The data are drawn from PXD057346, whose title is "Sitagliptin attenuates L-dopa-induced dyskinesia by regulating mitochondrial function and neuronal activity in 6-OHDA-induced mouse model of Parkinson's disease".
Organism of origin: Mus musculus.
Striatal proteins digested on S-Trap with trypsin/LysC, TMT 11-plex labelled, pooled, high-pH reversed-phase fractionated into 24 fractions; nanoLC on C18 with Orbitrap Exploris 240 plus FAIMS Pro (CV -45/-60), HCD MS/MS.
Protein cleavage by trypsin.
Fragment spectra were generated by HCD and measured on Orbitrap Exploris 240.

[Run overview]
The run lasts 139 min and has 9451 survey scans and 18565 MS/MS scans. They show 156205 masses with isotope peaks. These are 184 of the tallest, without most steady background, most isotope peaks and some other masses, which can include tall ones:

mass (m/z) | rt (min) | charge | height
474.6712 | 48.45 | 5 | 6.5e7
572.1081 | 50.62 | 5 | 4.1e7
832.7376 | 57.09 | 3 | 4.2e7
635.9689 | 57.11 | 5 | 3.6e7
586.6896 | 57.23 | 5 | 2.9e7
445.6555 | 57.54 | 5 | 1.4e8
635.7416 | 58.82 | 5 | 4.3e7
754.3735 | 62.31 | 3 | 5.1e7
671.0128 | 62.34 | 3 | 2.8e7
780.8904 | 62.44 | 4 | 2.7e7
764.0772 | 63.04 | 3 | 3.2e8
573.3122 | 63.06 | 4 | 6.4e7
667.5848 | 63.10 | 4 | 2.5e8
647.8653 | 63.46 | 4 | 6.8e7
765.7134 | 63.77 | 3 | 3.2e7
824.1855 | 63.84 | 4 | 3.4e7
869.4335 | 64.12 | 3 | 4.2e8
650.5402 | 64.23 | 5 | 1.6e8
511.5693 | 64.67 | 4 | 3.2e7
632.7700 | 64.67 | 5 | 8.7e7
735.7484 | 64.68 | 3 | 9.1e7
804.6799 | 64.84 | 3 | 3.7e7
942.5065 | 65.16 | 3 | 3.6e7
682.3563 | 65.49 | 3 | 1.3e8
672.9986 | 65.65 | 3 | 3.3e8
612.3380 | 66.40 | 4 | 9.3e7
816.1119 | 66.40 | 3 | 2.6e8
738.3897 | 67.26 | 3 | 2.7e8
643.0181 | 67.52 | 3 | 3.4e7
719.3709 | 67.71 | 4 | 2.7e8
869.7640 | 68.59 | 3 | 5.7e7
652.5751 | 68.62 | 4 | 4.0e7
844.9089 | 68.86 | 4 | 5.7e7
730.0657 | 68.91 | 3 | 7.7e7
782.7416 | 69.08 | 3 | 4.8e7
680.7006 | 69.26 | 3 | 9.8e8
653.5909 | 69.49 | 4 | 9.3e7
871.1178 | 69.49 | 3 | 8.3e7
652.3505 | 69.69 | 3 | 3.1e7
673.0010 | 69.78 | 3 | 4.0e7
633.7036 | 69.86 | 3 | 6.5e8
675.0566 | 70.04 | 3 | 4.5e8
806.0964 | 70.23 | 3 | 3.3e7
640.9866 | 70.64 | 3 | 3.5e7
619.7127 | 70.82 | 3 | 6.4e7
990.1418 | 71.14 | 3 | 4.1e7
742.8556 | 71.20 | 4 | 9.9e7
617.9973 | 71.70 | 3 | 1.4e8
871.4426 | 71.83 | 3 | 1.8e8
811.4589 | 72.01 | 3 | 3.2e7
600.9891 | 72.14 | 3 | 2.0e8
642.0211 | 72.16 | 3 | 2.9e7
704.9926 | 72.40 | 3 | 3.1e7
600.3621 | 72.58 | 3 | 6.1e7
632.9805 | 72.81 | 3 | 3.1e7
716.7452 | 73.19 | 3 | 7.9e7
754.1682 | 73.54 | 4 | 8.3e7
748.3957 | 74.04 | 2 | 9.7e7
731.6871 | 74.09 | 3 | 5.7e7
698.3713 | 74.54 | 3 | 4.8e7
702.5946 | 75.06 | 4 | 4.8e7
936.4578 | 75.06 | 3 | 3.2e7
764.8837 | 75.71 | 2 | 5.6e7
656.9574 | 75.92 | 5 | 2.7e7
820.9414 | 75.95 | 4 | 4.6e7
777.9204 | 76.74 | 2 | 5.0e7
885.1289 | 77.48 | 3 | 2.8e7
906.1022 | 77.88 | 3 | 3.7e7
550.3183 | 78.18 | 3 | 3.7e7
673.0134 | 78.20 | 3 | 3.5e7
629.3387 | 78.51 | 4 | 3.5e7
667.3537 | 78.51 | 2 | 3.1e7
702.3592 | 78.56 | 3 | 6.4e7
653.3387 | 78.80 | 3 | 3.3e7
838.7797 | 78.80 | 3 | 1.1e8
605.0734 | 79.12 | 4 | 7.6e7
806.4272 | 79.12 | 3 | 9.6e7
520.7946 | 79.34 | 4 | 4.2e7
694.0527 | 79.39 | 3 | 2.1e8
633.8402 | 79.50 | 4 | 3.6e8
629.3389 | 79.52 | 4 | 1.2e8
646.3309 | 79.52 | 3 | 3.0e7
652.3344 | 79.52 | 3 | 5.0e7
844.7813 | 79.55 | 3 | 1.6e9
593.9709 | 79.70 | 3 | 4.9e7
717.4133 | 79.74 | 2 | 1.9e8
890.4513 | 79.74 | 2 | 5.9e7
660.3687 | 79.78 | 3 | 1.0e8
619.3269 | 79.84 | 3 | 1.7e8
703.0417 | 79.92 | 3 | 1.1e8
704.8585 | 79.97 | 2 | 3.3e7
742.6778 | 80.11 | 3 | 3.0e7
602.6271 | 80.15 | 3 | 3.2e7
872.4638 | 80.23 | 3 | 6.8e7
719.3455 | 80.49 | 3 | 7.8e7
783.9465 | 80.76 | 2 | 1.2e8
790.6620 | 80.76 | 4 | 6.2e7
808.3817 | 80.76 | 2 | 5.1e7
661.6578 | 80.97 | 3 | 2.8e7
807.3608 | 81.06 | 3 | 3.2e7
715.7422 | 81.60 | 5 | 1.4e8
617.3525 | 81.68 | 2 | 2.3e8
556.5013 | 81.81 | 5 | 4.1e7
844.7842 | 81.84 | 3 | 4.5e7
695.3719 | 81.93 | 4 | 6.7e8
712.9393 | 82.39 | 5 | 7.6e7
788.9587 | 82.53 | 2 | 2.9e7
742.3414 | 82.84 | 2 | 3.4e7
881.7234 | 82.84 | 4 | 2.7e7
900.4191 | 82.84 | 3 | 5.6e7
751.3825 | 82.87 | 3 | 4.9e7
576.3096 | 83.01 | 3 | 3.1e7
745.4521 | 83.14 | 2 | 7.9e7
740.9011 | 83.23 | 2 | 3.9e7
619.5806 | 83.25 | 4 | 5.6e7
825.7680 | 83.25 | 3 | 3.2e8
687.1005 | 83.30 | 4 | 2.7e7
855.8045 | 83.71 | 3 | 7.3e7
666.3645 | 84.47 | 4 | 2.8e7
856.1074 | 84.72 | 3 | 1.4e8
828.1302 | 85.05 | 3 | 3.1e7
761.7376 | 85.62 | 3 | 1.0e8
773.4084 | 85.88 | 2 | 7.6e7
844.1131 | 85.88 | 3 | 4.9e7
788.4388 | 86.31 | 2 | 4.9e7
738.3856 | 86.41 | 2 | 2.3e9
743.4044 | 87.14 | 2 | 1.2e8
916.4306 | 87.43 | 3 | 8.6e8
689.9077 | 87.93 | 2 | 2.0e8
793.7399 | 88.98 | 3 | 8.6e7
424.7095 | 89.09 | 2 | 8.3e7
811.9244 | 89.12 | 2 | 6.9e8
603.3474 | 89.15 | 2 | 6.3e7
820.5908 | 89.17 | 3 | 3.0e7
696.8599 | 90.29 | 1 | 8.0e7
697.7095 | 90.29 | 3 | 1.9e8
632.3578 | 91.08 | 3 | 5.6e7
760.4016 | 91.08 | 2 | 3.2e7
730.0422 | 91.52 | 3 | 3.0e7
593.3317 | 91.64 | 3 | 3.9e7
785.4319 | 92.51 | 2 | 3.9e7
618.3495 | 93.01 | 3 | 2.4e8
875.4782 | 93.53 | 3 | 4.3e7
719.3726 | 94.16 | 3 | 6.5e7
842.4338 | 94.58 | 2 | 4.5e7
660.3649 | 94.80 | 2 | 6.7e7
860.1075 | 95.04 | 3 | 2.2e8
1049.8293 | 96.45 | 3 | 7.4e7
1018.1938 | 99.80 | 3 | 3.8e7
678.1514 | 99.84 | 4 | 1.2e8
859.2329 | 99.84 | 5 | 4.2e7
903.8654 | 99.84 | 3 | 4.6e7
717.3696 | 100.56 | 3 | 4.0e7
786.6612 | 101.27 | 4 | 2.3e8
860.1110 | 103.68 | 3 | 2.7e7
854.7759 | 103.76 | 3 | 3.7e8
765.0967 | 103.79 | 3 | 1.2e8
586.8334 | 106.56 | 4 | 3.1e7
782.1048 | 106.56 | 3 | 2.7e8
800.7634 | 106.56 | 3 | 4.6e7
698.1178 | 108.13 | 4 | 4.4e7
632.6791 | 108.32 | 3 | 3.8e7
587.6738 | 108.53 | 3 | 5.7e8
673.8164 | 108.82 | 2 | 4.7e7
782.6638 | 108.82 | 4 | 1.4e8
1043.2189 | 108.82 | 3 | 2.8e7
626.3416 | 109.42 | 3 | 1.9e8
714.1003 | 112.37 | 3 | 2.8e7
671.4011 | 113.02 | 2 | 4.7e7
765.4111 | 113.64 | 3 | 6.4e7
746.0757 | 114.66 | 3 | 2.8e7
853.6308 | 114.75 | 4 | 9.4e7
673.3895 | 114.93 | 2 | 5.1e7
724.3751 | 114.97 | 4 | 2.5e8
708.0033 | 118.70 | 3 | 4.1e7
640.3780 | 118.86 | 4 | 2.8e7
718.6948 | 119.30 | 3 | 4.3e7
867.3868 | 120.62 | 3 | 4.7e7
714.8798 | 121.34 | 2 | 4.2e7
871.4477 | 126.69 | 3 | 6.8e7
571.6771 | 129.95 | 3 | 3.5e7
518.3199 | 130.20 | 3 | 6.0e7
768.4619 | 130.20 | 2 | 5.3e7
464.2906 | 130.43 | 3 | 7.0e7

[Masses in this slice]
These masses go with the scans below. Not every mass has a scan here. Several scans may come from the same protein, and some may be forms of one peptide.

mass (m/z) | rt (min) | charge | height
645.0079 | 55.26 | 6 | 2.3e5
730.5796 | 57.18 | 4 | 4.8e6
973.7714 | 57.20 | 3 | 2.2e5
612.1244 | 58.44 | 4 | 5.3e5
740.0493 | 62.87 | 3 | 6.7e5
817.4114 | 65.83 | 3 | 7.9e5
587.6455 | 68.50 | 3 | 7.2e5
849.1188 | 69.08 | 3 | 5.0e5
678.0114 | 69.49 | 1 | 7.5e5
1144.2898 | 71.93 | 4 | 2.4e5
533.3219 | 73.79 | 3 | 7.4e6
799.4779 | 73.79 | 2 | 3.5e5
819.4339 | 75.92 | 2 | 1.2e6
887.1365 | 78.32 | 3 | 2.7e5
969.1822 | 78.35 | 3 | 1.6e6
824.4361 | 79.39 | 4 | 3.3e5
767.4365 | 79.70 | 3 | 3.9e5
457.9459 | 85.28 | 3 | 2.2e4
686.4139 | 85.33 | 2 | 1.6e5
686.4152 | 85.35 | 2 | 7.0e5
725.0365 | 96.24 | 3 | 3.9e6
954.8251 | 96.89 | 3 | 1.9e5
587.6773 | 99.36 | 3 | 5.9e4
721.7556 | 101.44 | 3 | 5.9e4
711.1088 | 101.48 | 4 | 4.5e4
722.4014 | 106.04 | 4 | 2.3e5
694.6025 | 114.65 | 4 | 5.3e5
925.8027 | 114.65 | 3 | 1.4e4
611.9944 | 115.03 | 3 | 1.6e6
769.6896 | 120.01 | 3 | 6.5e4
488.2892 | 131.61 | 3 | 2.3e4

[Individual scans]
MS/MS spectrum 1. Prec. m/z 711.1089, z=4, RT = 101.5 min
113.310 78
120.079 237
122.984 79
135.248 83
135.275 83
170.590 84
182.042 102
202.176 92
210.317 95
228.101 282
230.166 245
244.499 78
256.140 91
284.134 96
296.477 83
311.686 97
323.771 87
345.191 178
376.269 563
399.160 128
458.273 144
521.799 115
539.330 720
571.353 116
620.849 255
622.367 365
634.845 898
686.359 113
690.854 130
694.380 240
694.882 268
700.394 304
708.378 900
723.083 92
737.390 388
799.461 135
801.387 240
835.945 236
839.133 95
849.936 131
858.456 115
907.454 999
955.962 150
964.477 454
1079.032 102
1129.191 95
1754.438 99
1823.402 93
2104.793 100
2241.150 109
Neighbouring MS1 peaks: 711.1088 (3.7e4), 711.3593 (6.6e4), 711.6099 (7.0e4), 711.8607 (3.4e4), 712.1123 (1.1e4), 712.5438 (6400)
Annotated peaks:
y(1)	376.269
y(2)	539.330
y(3)	686.359
y(4)	801.387
b(1)	345.191
b(2)	458.273
b(3)	571.353
b(4)	700.394
b(5)	799.461
b(7)^2+	521.799
b(9)^2+	634.845
b(10)^2+	708.378
b(12)^2+	849.936
b(13)^2+	907.454
b(14)^2+	964.477
y(3)-64	622.367
y(4)-64	737.390
b(14)-17^2+	955.962
internal-PW-28	256.140
internal-PW	284.134
internal-PWD	399.160
Imm-F	120.079
intact tag	230.166
Proposed sequence: [+229.1629]-DLLQ[+0.9840]VSRPEFPWDNIDM[+15.9949]YK[+229.1629] (99%)
From: Proenkephalin-A (Penk, P22005)

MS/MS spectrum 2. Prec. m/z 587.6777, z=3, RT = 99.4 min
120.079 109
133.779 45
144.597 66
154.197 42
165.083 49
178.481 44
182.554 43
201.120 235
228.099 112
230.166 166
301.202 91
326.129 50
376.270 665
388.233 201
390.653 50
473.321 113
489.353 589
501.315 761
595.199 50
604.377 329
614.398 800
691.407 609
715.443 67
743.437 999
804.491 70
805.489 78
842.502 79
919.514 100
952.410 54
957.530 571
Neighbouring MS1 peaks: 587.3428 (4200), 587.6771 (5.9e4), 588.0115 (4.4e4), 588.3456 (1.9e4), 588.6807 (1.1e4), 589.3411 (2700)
Annotated peaks:
y(1)	376.270
y(2)	489.353
y(3)	604.377
y(4)	691.407
y(5)	804.491
y(6)	919.514
b(1)	301.202
b(2)	388.233
b(3)	501.315
b(4)	614.398
b(5)	743.437
b(6)	842.502
b(7)	957.530
a(3)	473.321
a(5)	715.443
internal-SL	201.120
intact tag	230.166
Proposed sequence: [+229.1629]-ASLIEVDLSDLK[+229.1629] (99%)
From: Calmodulin-regulated spectrin-associated protein 1 (Camsap1, A2AHC3)

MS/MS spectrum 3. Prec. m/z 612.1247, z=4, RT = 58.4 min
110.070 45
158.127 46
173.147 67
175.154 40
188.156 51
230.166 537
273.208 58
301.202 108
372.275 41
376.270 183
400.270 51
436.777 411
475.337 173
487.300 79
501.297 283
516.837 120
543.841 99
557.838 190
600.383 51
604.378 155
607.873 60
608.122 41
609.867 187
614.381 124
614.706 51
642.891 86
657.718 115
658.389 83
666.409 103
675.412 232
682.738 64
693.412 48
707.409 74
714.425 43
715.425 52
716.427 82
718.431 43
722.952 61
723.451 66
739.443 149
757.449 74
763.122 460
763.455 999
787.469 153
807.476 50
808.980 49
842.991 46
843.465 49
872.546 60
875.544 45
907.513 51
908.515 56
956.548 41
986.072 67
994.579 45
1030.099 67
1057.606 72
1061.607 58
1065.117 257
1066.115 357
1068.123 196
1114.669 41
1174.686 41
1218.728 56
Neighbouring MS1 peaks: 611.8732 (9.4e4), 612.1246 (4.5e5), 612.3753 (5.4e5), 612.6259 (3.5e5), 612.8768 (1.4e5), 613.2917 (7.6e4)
Annotated peaks:
y(1)	376.270
y(2)	475.337
y(3)	604.378
y(4)	675.412
y(5)^2+	516.837
y(7)	1218.728
y(7)^2+	609.867
y(8)^2+	666.409
y(9)^2+	722.952
y(10)^2+	787.469
y(12)^3+	682.738
b(1)	301.202
b(2)	400.270
b(4)	872.546
b(4)^2+	436.777
b(5)^2+	501.297
b(6)	1114.669
b(6)^2+	557.838
b(7)^2+	614.381
b(8)^2+	642.891
b(9)^2+	707.409
b(11)^3+	614.706
b(12)^2+	986.072
b(12)^3+	657.718
y(4)-17	658.389
a(1)	273.208
a(2)	372.275
p-17^4+	607.873
internal-EK[+229.1629]	487.300
intact tag	230.166
p-17^4+ 13C	608.122
y(9)^2+ 13C	723.451
Proposed sequence: [+229.1629]-AVK[+229.1629]DELLGEK[+229.1629]AEVK[+229.1629] (99%)
From: Isoform 2 of Nuclear factor 1 C-type (Nfic, P70255-2) (or a close relative)

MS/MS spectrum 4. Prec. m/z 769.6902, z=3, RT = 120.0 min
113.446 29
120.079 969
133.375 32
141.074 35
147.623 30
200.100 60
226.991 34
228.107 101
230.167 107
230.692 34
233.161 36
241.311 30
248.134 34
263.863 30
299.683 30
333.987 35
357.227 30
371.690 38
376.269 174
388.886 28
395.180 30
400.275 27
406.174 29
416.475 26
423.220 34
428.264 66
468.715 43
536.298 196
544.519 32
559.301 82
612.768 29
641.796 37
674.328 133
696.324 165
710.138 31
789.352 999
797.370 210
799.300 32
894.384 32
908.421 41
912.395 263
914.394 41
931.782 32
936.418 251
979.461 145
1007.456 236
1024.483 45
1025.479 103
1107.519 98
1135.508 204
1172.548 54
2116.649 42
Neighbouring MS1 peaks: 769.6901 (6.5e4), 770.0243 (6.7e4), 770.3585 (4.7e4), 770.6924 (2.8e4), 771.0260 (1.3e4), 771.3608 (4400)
Annotated peaks: no assignments
Proposed sequence: no peptide assigned

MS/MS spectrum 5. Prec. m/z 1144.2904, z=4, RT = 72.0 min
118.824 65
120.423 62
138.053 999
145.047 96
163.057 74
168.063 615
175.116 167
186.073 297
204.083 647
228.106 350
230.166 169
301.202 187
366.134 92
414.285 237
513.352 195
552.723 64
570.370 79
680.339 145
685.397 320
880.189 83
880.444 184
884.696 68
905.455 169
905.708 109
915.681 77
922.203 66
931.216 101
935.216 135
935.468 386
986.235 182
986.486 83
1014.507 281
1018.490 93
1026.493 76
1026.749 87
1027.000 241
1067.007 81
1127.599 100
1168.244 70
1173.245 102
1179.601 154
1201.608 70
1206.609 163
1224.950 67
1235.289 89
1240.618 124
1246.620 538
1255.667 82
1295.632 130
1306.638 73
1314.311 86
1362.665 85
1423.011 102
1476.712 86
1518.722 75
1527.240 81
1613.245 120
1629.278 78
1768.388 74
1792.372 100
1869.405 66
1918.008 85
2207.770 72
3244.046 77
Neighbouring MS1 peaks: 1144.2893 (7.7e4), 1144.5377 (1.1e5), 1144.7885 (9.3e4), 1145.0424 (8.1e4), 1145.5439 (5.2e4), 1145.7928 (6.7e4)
Annotated peaks: no assignments
Proposed sequence: not identified

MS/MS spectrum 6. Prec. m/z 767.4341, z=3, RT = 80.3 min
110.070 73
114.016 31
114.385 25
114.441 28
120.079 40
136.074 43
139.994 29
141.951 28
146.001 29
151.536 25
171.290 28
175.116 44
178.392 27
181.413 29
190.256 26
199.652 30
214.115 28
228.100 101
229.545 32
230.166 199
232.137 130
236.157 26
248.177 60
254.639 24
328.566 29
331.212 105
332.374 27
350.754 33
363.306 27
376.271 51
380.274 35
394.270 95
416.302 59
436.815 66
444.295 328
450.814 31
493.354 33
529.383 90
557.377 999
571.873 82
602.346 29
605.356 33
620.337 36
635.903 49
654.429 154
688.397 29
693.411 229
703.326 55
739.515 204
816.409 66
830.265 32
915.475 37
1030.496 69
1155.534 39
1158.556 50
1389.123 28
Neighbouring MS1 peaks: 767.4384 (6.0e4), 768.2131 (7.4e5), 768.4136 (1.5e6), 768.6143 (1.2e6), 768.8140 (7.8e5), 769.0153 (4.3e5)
Annotated peaks:
y(1)	175.116
y(2)	232.137
y(6)	703.326
y(7)	816.409
y(8)	915.475
y(9)	1030.496
y(10)	1158.556
b(2)^2+	350.754
b(3)^2+	394.270
b(4)^2+	450.814
b(6)^2+	571.873
b(7)^2+	635.903
b(8)^2+	693.411
intact tag	230.166
Proposed sequence: [+229.1629]-K[+229.1629]LSLLEQDVLINEDGR (99%)
From: LON peptidase N-terminal domain and RING finger protein 1 (Lonrf1, D3YY23)

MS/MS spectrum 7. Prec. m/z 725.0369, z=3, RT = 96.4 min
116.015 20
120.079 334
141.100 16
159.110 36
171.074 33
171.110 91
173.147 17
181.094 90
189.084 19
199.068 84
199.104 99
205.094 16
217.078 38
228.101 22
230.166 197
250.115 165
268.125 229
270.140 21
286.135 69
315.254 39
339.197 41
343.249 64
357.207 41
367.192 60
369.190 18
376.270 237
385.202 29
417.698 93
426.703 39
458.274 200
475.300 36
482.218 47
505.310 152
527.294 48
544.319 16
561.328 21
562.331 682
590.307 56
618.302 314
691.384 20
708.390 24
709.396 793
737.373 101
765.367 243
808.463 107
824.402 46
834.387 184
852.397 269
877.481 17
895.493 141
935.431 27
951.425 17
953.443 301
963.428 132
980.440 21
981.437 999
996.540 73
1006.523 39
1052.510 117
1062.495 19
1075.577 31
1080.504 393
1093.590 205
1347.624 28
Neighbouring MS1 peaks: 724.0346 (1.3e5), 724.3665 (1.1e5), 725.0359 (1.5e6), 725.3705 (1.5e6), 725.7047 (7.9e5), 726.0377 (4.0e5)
Annotated peaks:
y(1)	376.270
y(2)	505.310
y(3)	562.331
y(4)	709.396
y(5)	808.463
y(6)	895.493
y(7)	996.540
y(8)	1093.590
b(1)	343.249
b(2)	458.274
b(3)	618.302
b(4)	765.367
b(5)	852.397
b(6)	981.437
b(7)	1080.504
y(3)-18	544.319
y(4)-18	691.384
y(6)-18	877.481
y(8)-18	1075.577
b(5)-18	834.387
b(6)-18	963.428
b(7)-18	1062.495
b(10)-18	1347.624
a(1)	315.254
a(3)	590.307
a(4)	737.373
a(5)	824.402
a(6)	953.443
a(7)	1052.510
internal-TS-18	171.074
internal-PT-28	171.110
internal-PT-18	181.094
internal-TS	189.084
internal-SE-18	199.068
internal-PT	199.104
internal-FG	205.094
internal-SE	217.078
internal-PTS-18	268.125
internal-PTS	286.135
internal-VPTS	385.202
Imm-F	120.079
intact tag	230.166
Proposed sequence: [+229.1629]-IDC[+57.0215]FSEVPTSVFGEK[+229.1629] (99%)
From: Nucleolar protein 56 (Nop56, Q9D6Z1)

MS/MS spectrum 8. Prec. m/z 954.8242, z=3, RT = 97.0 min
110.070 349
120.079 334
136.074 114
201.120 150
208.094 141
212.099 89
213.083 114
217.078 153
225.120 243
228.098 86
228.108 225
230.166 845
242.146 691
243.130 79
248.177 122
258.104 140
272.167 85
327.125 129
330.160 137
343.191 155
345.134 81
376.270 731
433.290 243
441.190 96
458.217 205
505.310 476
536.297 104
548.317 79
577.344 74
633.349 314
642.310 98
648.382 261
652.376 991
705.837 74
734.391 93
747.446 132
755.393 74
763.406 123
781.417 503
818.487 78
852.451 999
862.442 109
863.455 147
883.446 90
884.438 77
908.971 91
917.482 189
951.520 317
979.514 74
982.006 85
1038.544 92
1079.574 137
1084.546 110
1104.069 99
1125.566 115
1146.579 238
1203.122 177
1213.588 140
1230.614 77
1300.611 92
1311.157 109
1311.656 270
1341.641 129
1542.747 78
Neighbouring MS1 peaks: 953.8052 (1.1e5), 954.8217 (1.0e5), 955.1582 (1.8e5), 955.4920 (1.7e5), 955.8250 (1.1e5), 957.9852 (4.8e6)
Annotated peaks:
y(1)	376.270
y(2)	505.310
y(3)	652.376
y(4)	781.417
y(5)	852.451
y(6)	951.520
y(7)	1079.574
y(13)^2+	917.482
y(14)^2+	982.006
y(15)^2+	1038.544
y(17)^2+	1146.579
y(18)^2+	1203.122
y(20)^2+	1311.157
b(2)	242.146
b(3)	343.191
b(4)	458.217
y(4)-18	763.406
y(13)-17^2+	908.971
b(2)-17	225.120
b(4)-17	441.190
b(12)-18^2+	705.837
b(15)-18^2+	883.446
internal-IS	201.120
internal-TD	217.078
internal-EL	243.130
internal-EQ	258.104
internal-QTD-18	327.125
internal-TDI	330.160
internal-QTD	345.134
Imm-F	120.079
intact tag	230.166
y(20)^2+ 13C	1311.656
Proposed sequence: LQTDISELENRELLEQVAEFEK[+229.1629] (99%)
From: Leucine zipper transcription factor-like protein 1 (Lztfl1, Q9JHQ5)

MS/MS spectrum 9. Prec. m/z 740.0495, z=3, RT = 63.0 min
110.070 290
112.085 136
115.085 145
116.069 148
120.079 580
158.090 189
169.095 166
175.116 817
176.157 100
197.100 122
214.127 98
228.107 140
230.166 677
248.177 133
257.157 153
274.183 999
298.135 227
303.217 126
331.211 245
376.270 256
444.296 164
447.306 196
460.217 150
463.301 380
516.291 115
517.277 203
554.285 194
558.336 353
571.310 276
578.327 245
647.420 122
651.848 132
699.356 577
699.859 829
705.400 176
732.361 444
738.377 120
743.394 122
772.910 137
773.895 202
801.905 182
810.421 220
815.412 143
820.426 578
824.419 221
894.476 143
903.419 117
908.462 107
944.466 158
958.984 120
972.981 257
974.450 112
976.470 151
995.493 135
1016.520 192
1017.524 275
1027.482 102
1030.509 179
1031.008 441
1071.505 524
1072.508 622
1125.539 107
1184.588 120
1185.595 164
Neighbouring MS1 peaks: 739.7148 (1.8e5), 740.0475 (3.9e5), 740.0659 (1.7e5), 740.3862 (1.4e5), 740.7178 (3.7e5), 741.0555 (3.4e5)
Annotated peaks:
y(1)	175.116
y(2)	274.183
y(5)	571.310
y(7)	743.394
y(8)	903.419
y(9)	974.450
y(10)	1071.505
y(11)	1184.588
y(13)^2+	699.356
b(1)	331.211
b(2)	444.296
b(3)	558.336
b(4)	705.400
b(5)	820.426
b(7)^2+	517.277
y(1)-17	158.090
y(2)-17	257.157
y(5)-17	554.285
b(7)-17	1016.520
a(1)	303.217
internal-PA	169.095
internal-GR	214.127
internal-PAE	298.135
Imm-R-17	112.085
Imm-F	120.079
intact tag	230.166
y(13)^2+ 13C	699.859
b(7)-17 13C	1017.524
y(10) 13C	1072.508
y(11) 13C	1185.595
Proposed sequence: [+229.1629]-TLNFDGRLPAC[+57.0215]ATPAEVR selected as M+1 (99%)
From: Leucine-rich repeat and immunoglobulin-like domain-containing nogo receptor-interacting protein 3 (Lingo3, Q6GQU6)

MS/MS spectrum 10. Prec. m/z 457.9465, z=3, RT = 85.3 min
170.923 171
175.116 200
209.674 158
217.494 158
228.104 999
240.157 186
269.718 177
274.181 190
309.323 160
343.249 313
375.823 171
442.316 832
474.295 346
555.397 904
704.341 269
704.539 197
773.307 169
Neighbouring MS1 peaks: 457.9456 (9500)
Annotated peaks:
y(1)	175.116
y(2)	274.181
y(4)	474.295
y(6)	704.341
b(1)	343.249
b(2)	442.316
b(3)	555.397
Proposed sequence: [+229.1629]-IVLIDDSIVR (99%)
From: Amidophosphoribosyltransferase (Ppat, Q8CIH9)

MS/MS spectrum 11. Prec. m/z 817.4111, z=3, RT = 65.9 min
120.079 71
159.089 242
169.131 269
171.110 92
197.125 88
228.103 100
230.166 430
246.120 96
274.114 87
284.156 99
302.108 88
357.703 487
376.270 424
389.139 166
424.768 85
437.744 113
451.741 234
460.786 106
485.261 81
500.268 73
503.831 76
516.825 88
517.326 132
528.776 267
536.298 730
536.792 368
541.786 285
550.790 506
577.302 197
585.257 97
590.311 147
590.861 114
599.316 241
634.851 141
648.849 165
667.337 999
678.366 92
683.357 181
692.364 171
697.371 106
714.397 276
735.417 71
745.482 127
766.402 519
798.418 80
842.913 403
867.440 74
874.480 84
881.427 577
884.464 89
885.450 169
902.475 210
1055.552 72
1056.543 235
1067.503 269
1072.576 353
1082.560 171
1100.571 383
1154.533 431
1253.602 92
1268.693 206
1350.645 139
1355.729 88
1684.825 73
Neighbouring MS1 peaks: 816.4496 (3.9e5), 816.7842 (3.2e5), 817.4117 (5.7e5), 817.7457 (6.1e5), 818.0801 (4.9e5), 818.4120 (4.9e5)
Annotated peaks:
y(1)	376.270
y(2)	536.298
y(3)	667.337
y(4)	766.402
y(5)	881.427
y(6)	1067.503
y(7)	1154.533
y(8)	1253.602
y(9)	1350.645
b(4)	714.397
b(4)^2+	357.703
b(6)	902.475
b(6)^2+	451.741
b(7)^2+	500.268
b(8)	1100.571
b(8)^2+	550.790
b(9)^2+	599.316
b(10)^2+	648.849
b(11)^2+	692.364
b(13)	1684.825
b(13)^2+	842.913
b(4)-17	697.371
b(5)-17	798.418
b(6)-18	884.464
b(6)-17	885.450
b(8)-18	1082.560
b(8)-18^2+	541.786
b(9)-18^2+	590.311
b(11)-18^2+	683.357
a(6)	874.480
a(8)	1072.576
internal-PV-28	169.131
internal-PV	197.125
internal-SW-28	246.120
internal-SW	274.114
internal-PVS	284.156
internal-WD	302.108
internal-SWD	389.139
internal-PVSWD	585.257
Imm-W	159.089
intact tag	230.166
Proposed sequence: [+229.1629]-NRVDTSPTPVSWDVMC[+57.0215]K[+229.1629] (99%)
From: NADH dehydrogenase [ubiquinone] 1 beta subcomplex subunit 8, mitochondrial (Ndufb8, Q9D6J5)

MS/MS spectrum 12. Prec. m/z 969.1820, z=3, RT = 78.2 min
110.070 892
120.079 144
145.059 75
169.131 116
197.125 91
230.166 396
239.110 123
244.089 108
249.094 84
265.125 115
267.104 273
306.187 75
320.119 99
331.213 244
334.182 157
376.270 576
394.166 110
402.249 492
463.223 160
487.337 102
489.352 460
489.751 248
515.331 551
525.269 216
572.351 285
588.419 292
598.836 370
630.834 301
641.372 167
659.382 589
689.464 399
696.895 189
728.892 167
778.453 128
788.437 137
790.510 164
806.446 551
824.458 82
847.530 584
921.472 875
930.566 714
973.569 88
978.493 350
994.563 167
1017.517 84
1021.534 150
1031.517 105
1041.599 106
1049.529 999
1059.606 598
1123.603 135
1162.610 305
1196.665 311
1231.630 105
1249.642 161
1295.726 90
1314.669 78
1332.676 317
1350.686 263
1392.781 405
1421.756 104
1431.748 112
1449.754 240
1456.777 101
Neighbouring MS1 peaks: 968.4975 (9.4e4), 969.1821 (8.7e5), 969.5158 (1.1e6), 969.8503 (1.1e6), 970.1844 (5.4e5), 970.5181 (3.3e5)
Annotated peaks:
y(1)	376.270
y(2)	489.352
y(3)	588.419
y(4)	689.464
y(5)	790.510
y(6)	847.530
y(7)	994.563
y(8)	1123.603
y(9)^2+	630.834
y(11)	1456.777
y(11)^2+	728.892
b(1)	331.213
b(2)	402.249
b(3)	515.331
b(4)	572.351
b(5)	659.382
b(6)	806.446
b(7)	921.472
b(8)	978.493
b(9)	1049.529
b(10)	1162.610
b(11)	1249.642
b(12)	1350.686
b(13)	1449.754
y(7)-64	930.566
y(8)-64	1059.606
y(9)-64	1196.665
y(9)-64^2+	598.836
y(10)-64	1295.726
y(11)-64	1392.781
y(11)-64^2+	696.895
b(5)-18	641.372
b(6)-18	788.437
b(9)-18	1031.517
b(11)-18	1231.630
b(12)-18	1332.676
b(13)-18	1431.748
a(3)	487.337
a(6)	778.453
a(9)	1021.534
a(13)	1421.756
internal-GS	145.059
internal-VP-28	169.131
internal-VP	197.125
internal-HE-28	239.110
internal-N[+0.9840]GA	244.089
internal-HE-18	249.094
internal-HE	267.104
internal-FN[+0.9840]G	320.119
internal-PVH	334.182
internal-PVHE	463.223
Imm-H	110.070
Imm-F	120.079
intact tag	230.166
Proposed sequence: [+229.1629]-TAIGSFN[+0.9840]GALSTVPVHEM[+15.9949]GTTVIK[+229.1629] (99%)
From: Acetyl-CoA acetyltransferase, cytosolic (Acat2, Q8CAY6)

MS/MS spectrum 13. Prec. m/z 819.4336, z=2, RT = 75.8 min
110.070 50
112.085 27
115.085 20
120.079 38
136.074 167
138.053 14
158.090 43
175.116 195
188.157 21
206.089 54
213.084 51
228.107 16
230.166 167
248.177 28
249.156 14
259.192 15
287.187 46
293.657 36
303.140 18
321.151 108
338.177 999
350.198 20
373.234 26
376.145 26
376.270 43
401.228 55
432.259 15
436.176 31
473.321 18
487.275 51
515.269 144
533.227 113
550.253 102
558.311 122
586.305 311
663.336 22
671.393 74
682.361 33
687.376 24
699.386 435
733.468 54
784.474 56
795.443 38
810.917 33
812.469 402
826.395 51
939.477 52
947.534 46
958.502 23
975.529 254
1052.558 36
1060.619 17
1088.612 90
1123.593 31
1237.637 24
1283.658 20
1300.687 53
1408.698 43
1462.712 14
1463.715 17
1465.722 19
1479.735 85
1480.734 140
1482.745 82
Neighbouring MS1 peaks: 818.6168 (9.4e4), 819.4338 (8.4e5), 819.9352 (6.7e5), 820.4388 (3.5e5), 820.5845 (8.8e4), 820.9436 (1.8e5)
Annotated peaks:
y(1)	175.116
y(2)	338.177
y(4)	550.253
y(5)	663.336
y(6)	826.395
y(7)	939.477
y(8)	1052.558
y(9)	1123.593
y(10)	1237.637
b(1)	287.187
b(2)	401.228
b(3)	515.269
b(4)	586.305
b(5)	699.386
b(6)	812.469
b(7)	975.529
b(8)	1088.612
b(10)	1300.687
y(1)-17	158.090
y(2)-17	321.151
y(3)-17	436.176
y(4)-17	533.227
b(5)-17	682.361
b(6)-17	795.443
b(7)-17	958.502
b(10)-17	1283.658
a(1)	259.192
a(2)	373.234
a(3)	487.275
a(4)	558.311
a(5)	671.393
a(6)	784.474
a(7)	947.534
a(8)	1060.619
p-17^2+	810.917
internal-PD	213.084
internal-PDY	376.145
Imm-R-17	112.085
Imm-Y	136.074
intact tag	230.166
Proposed sequence: [+229.1629]-GNNALLYIPDYR (99%)
From: Roundabout guidance receptor 2 (Robo2, A0AAQ4VMV1)

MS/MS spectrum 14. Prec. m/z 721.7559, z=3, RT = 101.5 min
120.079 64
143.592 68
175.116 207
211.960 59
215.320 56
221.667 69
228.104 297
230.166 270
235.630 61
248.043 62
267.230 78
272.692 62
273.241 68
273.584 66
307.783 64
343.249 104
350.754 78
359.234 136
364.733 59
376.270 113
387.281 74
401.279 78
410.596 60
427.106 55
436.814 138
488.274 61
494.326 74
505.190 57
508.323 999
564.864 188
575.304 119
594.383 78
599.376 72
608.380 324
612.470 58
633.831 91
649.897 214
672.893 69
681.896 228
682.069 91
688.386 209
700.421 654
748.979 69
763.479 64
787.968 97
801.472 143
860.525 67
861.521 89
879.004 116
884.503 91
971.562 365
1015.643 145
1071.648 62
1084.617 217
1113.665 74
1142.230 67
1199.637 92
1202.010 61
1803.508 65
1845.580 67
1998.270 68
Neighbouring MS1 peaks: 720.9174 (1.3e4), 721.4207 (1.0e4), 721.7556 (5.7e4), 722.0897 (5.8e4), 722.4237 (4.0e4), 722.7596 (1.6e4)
Annotated peaks:
y(1)	175.116
y(3)	359.234
y(4)	488.274
y(5)	575.304
y(6)	688.386
y(7)	801.472
b(1)	343.249
b(2)^2+	350.754
b(3)^2+	401.279
b(5)	1015.643
b(5)^2+	508.323
b(6)^2+	564.864
b(7)^2+	608.380
b(8)^2+	681.896
y(8)-64	884.503
y(10)-64	1084.617
y(11)-64	1199.637
b(7)-18^2+	599.376
b(8)-18^2+	672.893
p-64^3+	700.421
intact tag	230.166
Proposed sequence: [+229.1629]-IK[+229.1629]TVDISM[+15.9949]ILSEAIR (99%)
From: Phosphoribosyl pyrophosphate synthase-associated protein 2 (Prpsap2, Q8R574)

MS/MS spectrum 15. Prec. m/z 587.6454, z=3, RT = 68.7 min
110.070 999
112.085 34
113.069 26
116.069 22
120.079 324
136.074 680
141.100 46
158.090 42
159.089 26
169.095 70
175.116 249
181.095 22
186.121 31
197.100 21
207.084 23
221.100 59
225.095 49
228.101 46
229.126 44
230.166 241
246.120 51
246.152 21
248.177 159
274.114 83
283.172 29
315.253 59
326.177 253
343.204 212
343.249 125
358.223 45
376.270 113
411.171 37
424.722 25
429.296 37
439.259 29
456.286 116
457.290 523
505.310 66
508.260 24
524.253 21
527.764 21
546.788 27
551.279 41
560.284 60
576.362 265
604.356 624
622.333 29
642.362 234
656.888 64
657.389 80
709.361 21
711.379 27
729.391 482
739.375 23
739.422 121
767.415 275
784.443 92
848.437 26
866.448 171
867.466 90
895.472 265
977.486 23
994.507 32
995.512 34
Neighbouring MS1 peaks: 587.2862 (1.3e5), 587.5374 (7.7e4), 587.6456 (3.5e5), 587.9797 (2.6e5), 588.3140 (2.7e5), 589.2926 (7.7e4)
Annotated peaks:
y(1)	175.116
y(2)	246.152
y(3)	343.204
y(4)	456.286
y(5)	642.362
y(6)	729.391
y(7)	866.448
y(8)	994.507
b(1)	343.249
b(2)	457.290
b(3)	604.356
b(4)	767.415
b(5)	895.472
b(7)^2+	560.284
y(1)-17	158.090
y(2)-17	229.126
y(3)-17	326.177
y(4)-17	439.259
y(6)-18	711.379
y(7)-18	848.437
y(7)-18^2+	424.722
y(8)-17	977.486
b(6)-17^2+	508.260
b(7)-18^2+	551.279
a(1)	315.253
a(2)	429.296
a(3)	576.362
a(4)	739.422
internal-PA-28	141.100
internal-PA	169.095
internal-HS-28	197.100
internal-HS-18	207.084
internal-HS	225.095
internal-SW-28	246.120
internal-SW	274.114
internal-HSW	411.171
internal-HSWL	524.253
Imm-H	110.070
Imm-R-17	112.085
Imm-F	120.079
Imm-Y	136.074
Imm-W	159.089
intact tag	230.166
y(8) 13C	995.512
Proposed sequence: [+229.1629]-LNFYQHSWLPAR (99%)
From: MYG1 exonuclease (Myg1, Q9JK81)

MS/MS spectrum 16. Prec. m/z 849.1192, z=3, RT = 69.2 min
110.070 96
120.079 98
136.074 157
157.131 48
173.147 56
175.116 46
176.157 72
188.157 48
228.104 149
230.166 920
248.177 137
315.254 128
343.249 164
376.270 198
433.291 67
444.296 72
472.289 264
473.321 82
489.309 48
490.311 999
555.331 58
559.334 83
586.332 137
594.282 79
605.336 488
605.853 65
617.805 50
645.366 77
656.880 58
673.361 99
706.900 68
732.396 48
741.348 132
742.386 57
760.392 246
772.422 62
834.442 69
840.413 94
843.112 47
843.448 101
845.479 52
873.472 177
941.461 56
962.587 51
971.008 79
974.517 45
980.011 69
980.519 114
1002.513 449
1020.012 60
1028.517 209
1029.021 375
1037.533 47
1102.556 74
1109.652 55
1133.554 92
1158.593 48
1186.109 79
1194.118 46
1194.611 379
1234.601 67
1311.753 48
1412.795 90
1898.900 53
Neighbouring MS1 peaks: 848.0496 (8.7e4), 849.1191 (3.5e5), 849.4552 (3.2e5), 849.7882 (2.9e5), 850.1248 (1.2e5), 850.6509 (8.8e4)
Annotated peaks:
y(1)	376.270
y(2)	433.291
y(3)	490.311
y(4)	605.336
y(5)	962.587
y(6)	1109.652
y(6)^2+	555.331
y(7)^2+	605.853
y(8)	1311.753
y(9)	1412.795
y(9)^2+	706.900
y(10)^2+	772.422
y(14)^2+	980.519
y(15)^2+	1037.533
b(1)	343.249
b(2)	472.289
b(3)	586.332
b(4)	673.361
b(5)	760.392
b(6)	873.472
b(7)	1002.513
b(8)	1133.554
b(9)	1234.601
b(13)^2+	971.008
b(14)^2+	1028.517
y(15)-17^2+	1029.021
b(5)-18	742.386
b(14)-17^2+	1020.012
a(1)	315.254
a(2)	444.296
a(4)	645.366
a(5)	732.396
a(6)	845.479
a(7)	974.517
p-18^3+	843.112
p-17^3+	843.448
Imm-F	120.079
intact tag	230.166
Proposed sequence: [+229.1629]-LENSSLEMTTTFK[+229.1629]N[+0.9840]GGK[+229.1629] (99%)
From: Thymocyte nuclear protein 1 (Thyn1, Q91YJ3)

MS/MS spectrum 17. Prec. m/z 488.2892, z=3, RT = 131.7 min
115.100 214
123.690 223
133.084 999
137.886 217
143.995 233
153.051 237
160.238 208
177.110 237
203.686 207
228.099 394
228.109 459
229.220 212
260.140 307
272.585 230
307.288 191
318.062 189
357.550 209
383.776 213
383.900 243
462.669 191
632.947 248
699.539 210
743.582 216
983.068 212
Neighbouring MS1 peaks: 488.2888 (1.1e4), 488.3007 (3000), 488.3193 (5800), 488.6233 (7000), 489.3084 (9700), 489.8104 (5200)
Annotated peaks: no assignments
Proposed sequence: [+42.0106]-SYLIITPVSAK[+229.1629] (60%)
From: Vomeronasal type-1 receptor (Vmn1r179, Q8R2B4), if the peptide is right

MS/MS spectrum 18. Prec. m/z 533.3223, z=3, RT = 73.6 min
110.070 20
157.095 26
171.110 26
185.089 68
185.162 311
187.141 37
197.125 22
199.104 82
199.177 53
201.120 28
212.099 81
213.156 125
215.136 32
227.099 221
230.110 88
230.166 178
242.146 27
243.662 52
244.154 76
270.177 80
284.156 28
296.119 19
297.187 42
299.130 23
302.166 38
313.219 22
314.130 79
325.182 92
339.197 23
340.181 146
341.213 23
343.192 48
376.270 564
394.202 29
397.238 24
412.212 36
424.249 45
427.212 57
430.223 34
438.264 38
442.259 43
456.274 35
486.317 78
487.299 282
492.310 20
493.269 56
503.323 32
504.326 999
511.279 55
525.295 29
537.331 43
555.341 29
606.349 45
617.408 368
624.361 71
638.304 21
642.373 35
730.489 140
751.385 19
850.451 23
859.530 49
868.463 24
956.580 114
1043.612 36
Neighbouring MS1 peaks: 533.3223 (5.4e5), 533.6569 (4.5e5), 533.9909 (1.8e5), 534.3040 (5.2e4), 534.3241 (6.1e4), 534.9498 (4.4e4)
Annotated peaks:
y(1)	376.270
y(2)	504.326
y(3)	617.408
y(4)	730.489
y(5)	859.530
y(6)	956.580
y(7)	1043.612
b(2)	213.156
b(3)	270.177
b(4)	341.213
b(5)	442.259
b(6)	555.341
b(7)	642.373
b(9)	868.463
y(2)-18	486.317
y(2)-17	487.299
y(2)-17^2+	244.154
b(5)-18	424.249
b(6)-18	537.331
b(7)-18	624.361
b(9)-18	850.451
a(2)	185.162
a(4)	313.219
internal-SP-28	157.095
internal-LG	171.110
internal-SP	185.089
internal-TL-28	187.141
internal-TL-18	197.125
internal-PE-28	199.104
internal-LS	201.120
internal-GAT-18	212.099
internal-TL	215.136
internal-PE	227.099
internal-GAT	230.110
internal-IQ	242.146
internal-TLS-18	284.156
internal-SPE-18	296.119
internal-TLS	302.166
internal-SPE	314.130
internal-PEL	340.181
internal-LGAT	343.192
internal-LSPE	427.212
intact tag	230.166
Proposed sequence: VLGATLSPELIQK[+229.1629] (99%)
From: Puromycin-sensitive aminopeptidase (Npepps, Q11011)

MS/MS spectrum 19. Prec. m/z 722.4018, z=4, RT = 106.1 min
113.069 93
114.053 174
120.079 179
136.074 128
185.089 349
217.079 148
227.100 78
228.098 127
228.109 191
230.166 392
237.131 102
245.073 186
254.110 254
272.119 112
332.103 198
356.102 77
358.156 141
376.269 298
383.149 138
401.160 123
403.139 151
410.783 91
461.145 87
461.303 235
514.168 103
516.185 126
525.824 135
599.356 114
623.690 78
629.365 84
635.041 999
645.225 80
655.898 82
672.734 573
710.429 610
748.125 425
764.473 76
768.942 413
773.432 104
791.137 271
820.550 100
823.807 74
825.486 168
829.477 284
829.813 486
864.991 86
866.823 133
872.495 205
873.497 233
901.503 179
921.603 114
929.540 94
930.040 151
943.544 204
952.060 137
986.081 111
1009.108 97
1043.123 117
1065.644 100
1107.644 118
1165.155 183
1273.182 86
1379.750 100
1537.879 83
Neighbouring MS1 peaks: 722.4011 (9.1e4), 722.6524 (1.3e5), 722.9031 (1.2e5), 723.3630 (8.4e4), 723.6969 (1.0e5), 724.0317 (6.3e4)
Annotated peaks:
y(1)	376.269
y(3)	820.550
y(3)^2+	410.783
y(4)	921.603
y(4)^2+	461.303
y(5)^2+	525.824
y(6)^2+	599.356
y(7)^2+	655.898
y(9)^2+	768.942
y(10)^2+	825.486
y(12)^2+	952.060
y(12)^3+	635.041
y(13)^3+	672.734
y(14)^3+	710.429
y(15)^3+	748.125
y(16)^3+	791.137
y(17)^3+	829.477
y(18)^3+	872.495
y(19)^3+	901.503
b(1)	114.053
b(2)	185.089
b(3)	272.119
b(4)	401.160
b(5)	516.185
b(6)	645.225
y(12)-17^2+	943.544
b(3)-18	254.110
b(4)-18	383.149
internal-SE	217.079
internal-PE	227.100
internal-ED	245.073
internal-SED	332.103
internal-DEL	358.156
internal-ASED	403.139
internal-SEDE	461.145
Imm-F	120.079
intact tag	230.166
y(17)^3+ 13C	829.813
Proposed sequence: [+42.0106]-AASEDELLLPRLPELFETSK[+229.1629]K[+229.1629] (99%)
From: Immunoglobulin-binding protein 1 (Igbp1, Q61249)

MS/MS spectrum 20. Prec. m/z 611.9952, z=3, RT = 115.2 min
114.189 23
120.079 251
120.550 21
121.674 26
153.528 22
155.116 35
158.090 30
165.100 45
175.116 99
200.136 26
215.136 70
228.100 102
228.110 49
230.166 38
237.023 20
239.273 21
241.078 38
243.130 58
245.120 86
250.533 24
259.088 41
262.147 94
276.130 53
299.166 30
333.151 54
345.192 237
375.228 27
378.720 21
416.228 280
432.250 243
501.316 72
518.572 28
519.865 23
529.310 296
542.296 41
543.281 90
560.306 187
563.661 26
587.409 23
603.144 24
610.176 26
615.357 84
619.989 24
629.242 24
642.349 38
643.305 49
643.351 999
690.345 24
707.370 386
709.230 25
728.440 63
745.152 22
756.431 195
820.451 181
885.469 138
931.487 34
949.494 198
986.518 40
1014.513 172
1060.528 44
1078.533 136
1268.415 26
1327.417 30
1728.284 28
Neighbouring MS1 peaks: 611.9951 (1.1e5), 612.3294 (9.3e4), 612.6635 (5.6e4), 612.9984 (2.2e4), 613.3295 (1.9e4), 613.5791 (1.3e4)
Annotated peaks:
y(1)	175.116
y(2)	262.147
y(3)	375.228
y(4)	432.250
y(5)	560.306
y(6)	707.370
y(7)	820.451
y(8)	949.494
y(9)	1078.533
b(1)	345.192
b(2)	416.228
b(3)	529.310
b(4)	643.351
b(5)	756.431
b(6)	885.469
b(7)	1014.513
y(1)-17	158.090
y(2)-17	245.120
y(5)-18	542.296
y(5)-17	543.281
y(6)-17	690.345
y(8)-18	931.487
y(9)-18	1060.528
a(3)	501.316
a(4)	615.357
a(5)	728.440
a(7)	986.518
internal-IE-28	215.136
internal-EE-18	241.078
internal-IE	243.130
internal-EE	259.088
internal-FQ	276.130
internal-AIN	299.166
internal-FQG	333.151
Imm-F	120.079
intact tag	230.166
Proposed sequence: [+229.1629]-N[+0.9840]AINIEELFQGISR (99%)
From: Ras-related protein Rab-31 (Rab31, Q921E2)

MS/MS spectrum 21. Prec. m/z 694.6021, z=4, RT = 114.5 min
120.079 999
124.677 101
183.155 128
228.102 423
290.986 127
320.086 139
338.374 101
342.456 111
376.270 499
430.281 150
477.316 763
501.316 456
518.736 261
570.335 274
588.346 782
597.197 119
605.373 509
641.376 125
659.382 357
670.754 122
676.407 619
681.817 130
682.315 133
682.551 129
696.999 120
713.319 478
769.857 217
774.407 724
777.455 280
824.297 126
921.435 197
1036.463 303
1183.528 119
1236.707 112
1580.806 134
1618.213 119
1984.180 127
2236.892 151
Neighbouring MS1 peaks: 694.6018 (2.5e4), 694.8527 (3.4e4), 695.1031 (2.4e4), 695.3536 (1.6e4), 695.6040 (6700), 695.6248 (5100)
Annotated peaks:
y(1)	376.270
y(2)	477.316
y(3)	605.373
y(4)	676.407
y(5)	777.455
b(2)	430.281
b(3)	501.316
b(4)	588.346
b(5)	659.382
b(6)	774.407
b(7)	921.435
b(8)	1036.463
b(9)	1183.528
b(4)-18	570.335
b(5)-18	641.376
Imm-F	120.079
Proposed sequence: [+229.1629]-SIASADM[+15.9949]DFNQLEAFLTAQTK[+229.1629] (99%)
From: COMM domain-containing protein 1 (Commd1, Q8K4M5)

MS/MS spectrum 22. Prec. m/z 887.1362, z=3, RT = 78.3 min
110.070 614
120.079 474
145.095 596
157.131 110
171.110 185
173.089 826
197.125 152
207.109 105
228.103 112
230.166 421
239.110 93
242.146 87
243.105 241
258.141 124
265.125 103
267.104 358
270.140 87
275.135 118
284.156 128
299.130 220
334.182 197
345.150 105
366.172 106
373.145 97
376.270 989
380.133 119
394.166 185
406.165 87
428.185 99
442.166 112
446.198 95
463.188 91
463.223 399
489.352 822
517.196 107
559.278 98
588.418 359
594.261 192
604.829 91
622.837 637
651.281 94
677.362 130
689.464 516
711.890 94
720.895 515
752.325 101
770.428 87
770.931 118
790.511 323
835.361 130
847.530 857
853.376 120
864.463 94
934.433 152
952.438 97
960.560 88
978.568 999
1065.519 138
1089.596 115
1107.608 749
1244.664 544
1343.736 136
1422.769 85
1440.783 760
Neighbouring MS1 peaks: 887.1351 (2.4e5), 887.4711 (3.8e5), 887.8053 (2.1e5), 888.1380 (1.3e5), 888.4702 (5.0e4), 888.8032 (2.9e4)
Compared with scan 12, this peptide measures about 246.14 Da lighter. Shared peaks include that scan's y(1), y(2), y(3), y(4), y(5) and y(6).
Annotated peaks:
y(1)	376.270
y(2)	489.352
y(3)	588.418
y(4)	689.464
y(5)	790.511
y(6)	847.530
y(7)	978.568
y(8)	1107.608
y(9)	1244.664
y(9)^2+	622.837
y(10)	1343.736
y(11)	1440.783
y(11)^2+	720.895
y(12)^2+	770.428
y(14)^2+	864.463
b(2)	173.089
y(7)-18	960.560
y(8)-18	1089.596
y(11)-18	1422.769
y(11)-18^2+	711.890
b(6)-18	559.278
a(2)	145.095
internal-IG	171.110
internal-VP	197.125
internal-HE-28	239.110
internal-AIG	242.146
internal-NGA	243.105
internal-IGS	258.141
internal-HE	267.104
internal-PVH	334.182
internal-VHE	366.172
internal-GSFN	406.165
internal-PVHE	463.223
internal-PVHEM	594.261
internal-PVHEMG	651.281
Imm-H	110.070
Imm-F	120.079
intact tag	230.166
y(12)^2+ 13C	770.931
Proposed sequence: TAIGSFNGALSTVPVHEMGTTVIK[+229.1629] (99%)
From: Acetyl-CoA acetyltransferase, cytosolic (Acat2, Q8CAY6)

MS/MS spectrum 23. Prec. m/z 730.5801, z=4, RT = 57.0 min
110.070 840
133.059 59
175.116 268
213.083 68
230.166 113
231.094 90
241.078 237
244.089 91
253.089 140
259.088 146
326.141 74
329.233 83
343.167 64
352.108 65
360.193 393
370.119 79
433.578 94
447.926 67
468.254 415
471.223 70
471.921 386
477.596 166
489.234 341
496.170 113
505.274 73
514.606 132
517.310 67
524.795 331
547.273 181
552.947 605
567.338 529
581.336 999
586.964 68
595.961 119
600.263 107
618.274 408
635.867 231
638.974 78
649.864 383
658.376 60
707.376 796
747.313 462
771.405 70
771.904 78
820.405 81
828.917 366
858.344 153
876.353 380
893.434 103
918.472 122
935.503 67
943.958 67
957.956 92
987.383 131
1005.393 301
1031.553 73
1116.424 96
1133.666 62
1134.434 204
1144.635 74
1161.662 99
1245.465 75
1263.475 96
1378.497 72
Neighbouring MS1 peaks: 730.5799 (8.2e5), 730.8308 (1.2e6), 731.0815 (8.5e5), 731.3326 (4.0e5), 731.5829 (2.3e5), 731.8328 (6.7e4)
Annotated peaks:
y(1)	175.116
y(3)	360.193
y(4)	489.234
y(5)	618.274
y(6)	747.313
y(7)	876.353
y(8)	1005.393
y(9)	1134.434
y(10)	1263.475
y(11)	1378.497
b(1)	329.233
b(3)	517.310
b(6)	935.503
b(6)^2+	468.254
b(7)^2+	524.795
b(8)	1161.662
b(8)^2+	581.336
b(9)^2+	649.864
b(9)^3+	433.578
b(10)^2+	707.376
b(10)^3+	471.921
b(11)^2+	771.405
b(11)^3+	514.606
b(12)^2+	828.917
b(12)^3+	552.947
b(13)^2+	893.434
b(13)^3+	595.961
b(14)^2+	957.956
b(14)^3+	638.974
y(3)-17	343.167
y(4)-18	471.223
y(5)-18	600.263
y(7)-18	858.344
y(8)-18	987.383
y(9)-18	1116.424
y(10)-18	1245.465
b(6)-17	918.472
b(7)-17	1031.553
b(8)-17	1144.635
b(12)-17^2+	820.405
a(8)	1133.666
internal-EE-28	231.094
internal-EE-18	241.078
internal-DQ	244.089
internal-HD	253.089
internal-EE	259.088
internal-HDQD	496.170
Imm-H	110.070
intact tag	230.166
b(11)^2+ 13C	771.904
Proposed sequence: [+229.1629]-VTSFRDLIHDQDEEEEEEEGQR (99%)
From: NSFL1 cofactor p47 (Nsfl1c, Q9CZ44)

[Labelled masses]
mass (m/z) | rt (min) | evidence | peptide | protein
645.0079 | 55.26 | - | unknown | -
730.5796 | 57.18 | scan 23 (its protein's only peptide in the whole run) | [+229.1629]-VTSFRDLIHDQDEEEEEEEGQR | Nsfl1c (rests on one peptide)
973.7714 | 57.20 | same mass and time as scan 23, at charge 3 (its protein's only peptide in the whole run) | [+229.1629]-VTSFRDLIHDQDEEEEEEEGQR | Nsfl1c (rests on one peptide)
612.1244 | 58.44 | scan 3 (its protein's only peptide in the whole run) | [+229.1629]-AVK[+229.1629]DELLGEK[+229.1629]AEVK[+229.1629] | Nfic (or a close relative) (rests on one peptide)
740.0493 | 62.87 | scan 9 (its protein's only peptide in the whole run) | [+229.1629]-TLNFDGRLPAC[+57.0215]ATPAEVR selected as M+1 | Lingo3 (rests on one peptide)
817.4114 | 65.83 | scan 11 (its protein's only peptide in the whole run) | [+229.1629]-NRVDTSPTPVSWDVMC[+57.0215]K[+229.1629] | Ndufb8 (rests on one peptide)
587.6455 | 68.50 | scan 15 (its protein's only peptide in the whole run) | [+229.1629]-LNFYQHSWLPAR | Myg1 (rests on one peptide)
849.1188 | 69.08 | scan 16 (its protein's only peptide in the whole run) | [+229.1629]-LENSSLEMTTTFK[+229.1629]N[+0.9840]GGK[+229.1629] | Thyn1 (rests on one peptide)
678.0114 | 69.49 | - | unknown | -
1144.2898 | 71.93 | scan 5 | unknown | -
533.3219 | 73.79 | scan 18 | VLGATLSPELIQK[+229.1629] | Npepps
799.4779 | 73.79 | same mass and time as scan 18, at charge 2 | VLGATLSPELIQK[+229.1629] | Npepps
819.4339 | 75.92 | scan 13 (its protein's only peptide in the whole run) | [+229.1629]-GNNALLYIPDYR | Robo2 (rests on one peptide)
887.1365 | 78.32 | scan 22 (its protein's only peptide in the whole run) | TAIGSFNGALSTVPVHEMGTTVIK[+229.1629] | Acat2 (rests on one peptide)
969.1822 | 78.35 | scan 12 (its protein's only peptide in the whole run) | [+229.1629]-TAIGSFN[+0.9840]GALSTVPVHEM[+15.9949]GTTVIK[+229.1629] | Acat2 (rests on one peptide)
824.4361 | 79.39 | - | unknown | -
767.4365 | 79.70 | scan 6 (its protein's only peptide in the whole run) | [+229.1629]-K[+229.1629]LSLLEQDVLINEDGR | Lonrf1 (rests on one peptide)
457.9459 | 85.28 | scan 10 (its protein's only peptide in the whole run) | [+229.1629]-IVLIDDSIVR | Ppat (rests on one peptide)
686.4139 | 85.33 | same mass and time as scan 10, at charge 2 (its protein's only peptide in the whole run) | [+229.1629]-IVLIDDSIVR | Ppat (rests on one peptide)
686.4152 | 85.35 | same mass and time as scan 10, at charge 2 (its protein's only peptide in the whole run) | [+229.1629]-IVLIDDSIVR | Ppat (rests on one peptide)
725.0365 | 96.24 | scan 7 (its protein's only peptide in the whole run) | [+229.1629]-IDC[+57.0215]FSEVPTSVFGEK[+229.1629] | Nop56 (rests on one peptide)
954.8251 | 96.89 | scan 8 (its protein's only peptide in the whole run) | LQTDISELENRELLEQVAEFEK[+229.1629] | Lztfl1 (rests on one peptide)
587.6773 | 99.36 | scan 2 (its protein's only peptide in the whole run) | [+229.1629]-ASLIEVDLSDLK[+229.1629] | Camsap1 (rests on one peptide)
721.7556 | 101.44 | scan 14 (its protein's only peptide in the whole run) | [+229.1629]-IK[+229.1629]TVDISM[+15.9949]ILSEAIR | Prpsap2 (rests on one peptide)
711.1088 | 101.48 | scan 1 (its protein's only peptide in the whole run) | [+229.1629]-DLLQ[+0.9840]VSRPEFPWDNIDM[+15.9949]YK[+229.1629] | Penk (rests on one peptide)
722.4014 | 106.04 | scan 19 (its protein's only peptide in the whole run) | [+42.0106]-AASEDELLLPRLPELFETSK[+229.1629]K[+229.1629] | Igbp1 (rests on one peptide)
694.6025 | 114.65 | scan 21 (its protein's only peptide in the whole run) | [+229.1629]-SIASADM[+15.9949]DFNQLEAFLTAQTK[+229.1629] | Commd1 (rests on one peptide)
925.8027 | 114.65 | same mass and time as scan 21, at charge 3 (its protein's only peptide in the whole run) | [+229.1629]-SIASADM[+15.9949]DFNQLEAFLTAQTK[+229.1629] | Commd1 (rests on one peptide)
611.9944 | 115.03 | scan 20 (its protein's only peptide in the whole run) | [+229.1629]-N[+0.9840]AINIEELFQGISR | Rab31 (rests on one peptide)
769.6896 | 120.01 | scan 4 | unknown | -
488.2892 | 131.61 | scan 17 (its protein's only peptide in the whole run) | [+42.0106]-SYLIITPVSAK[+229.1629] (uncertain) | Vmn1r179, if the peptide is right (rests on one peptide)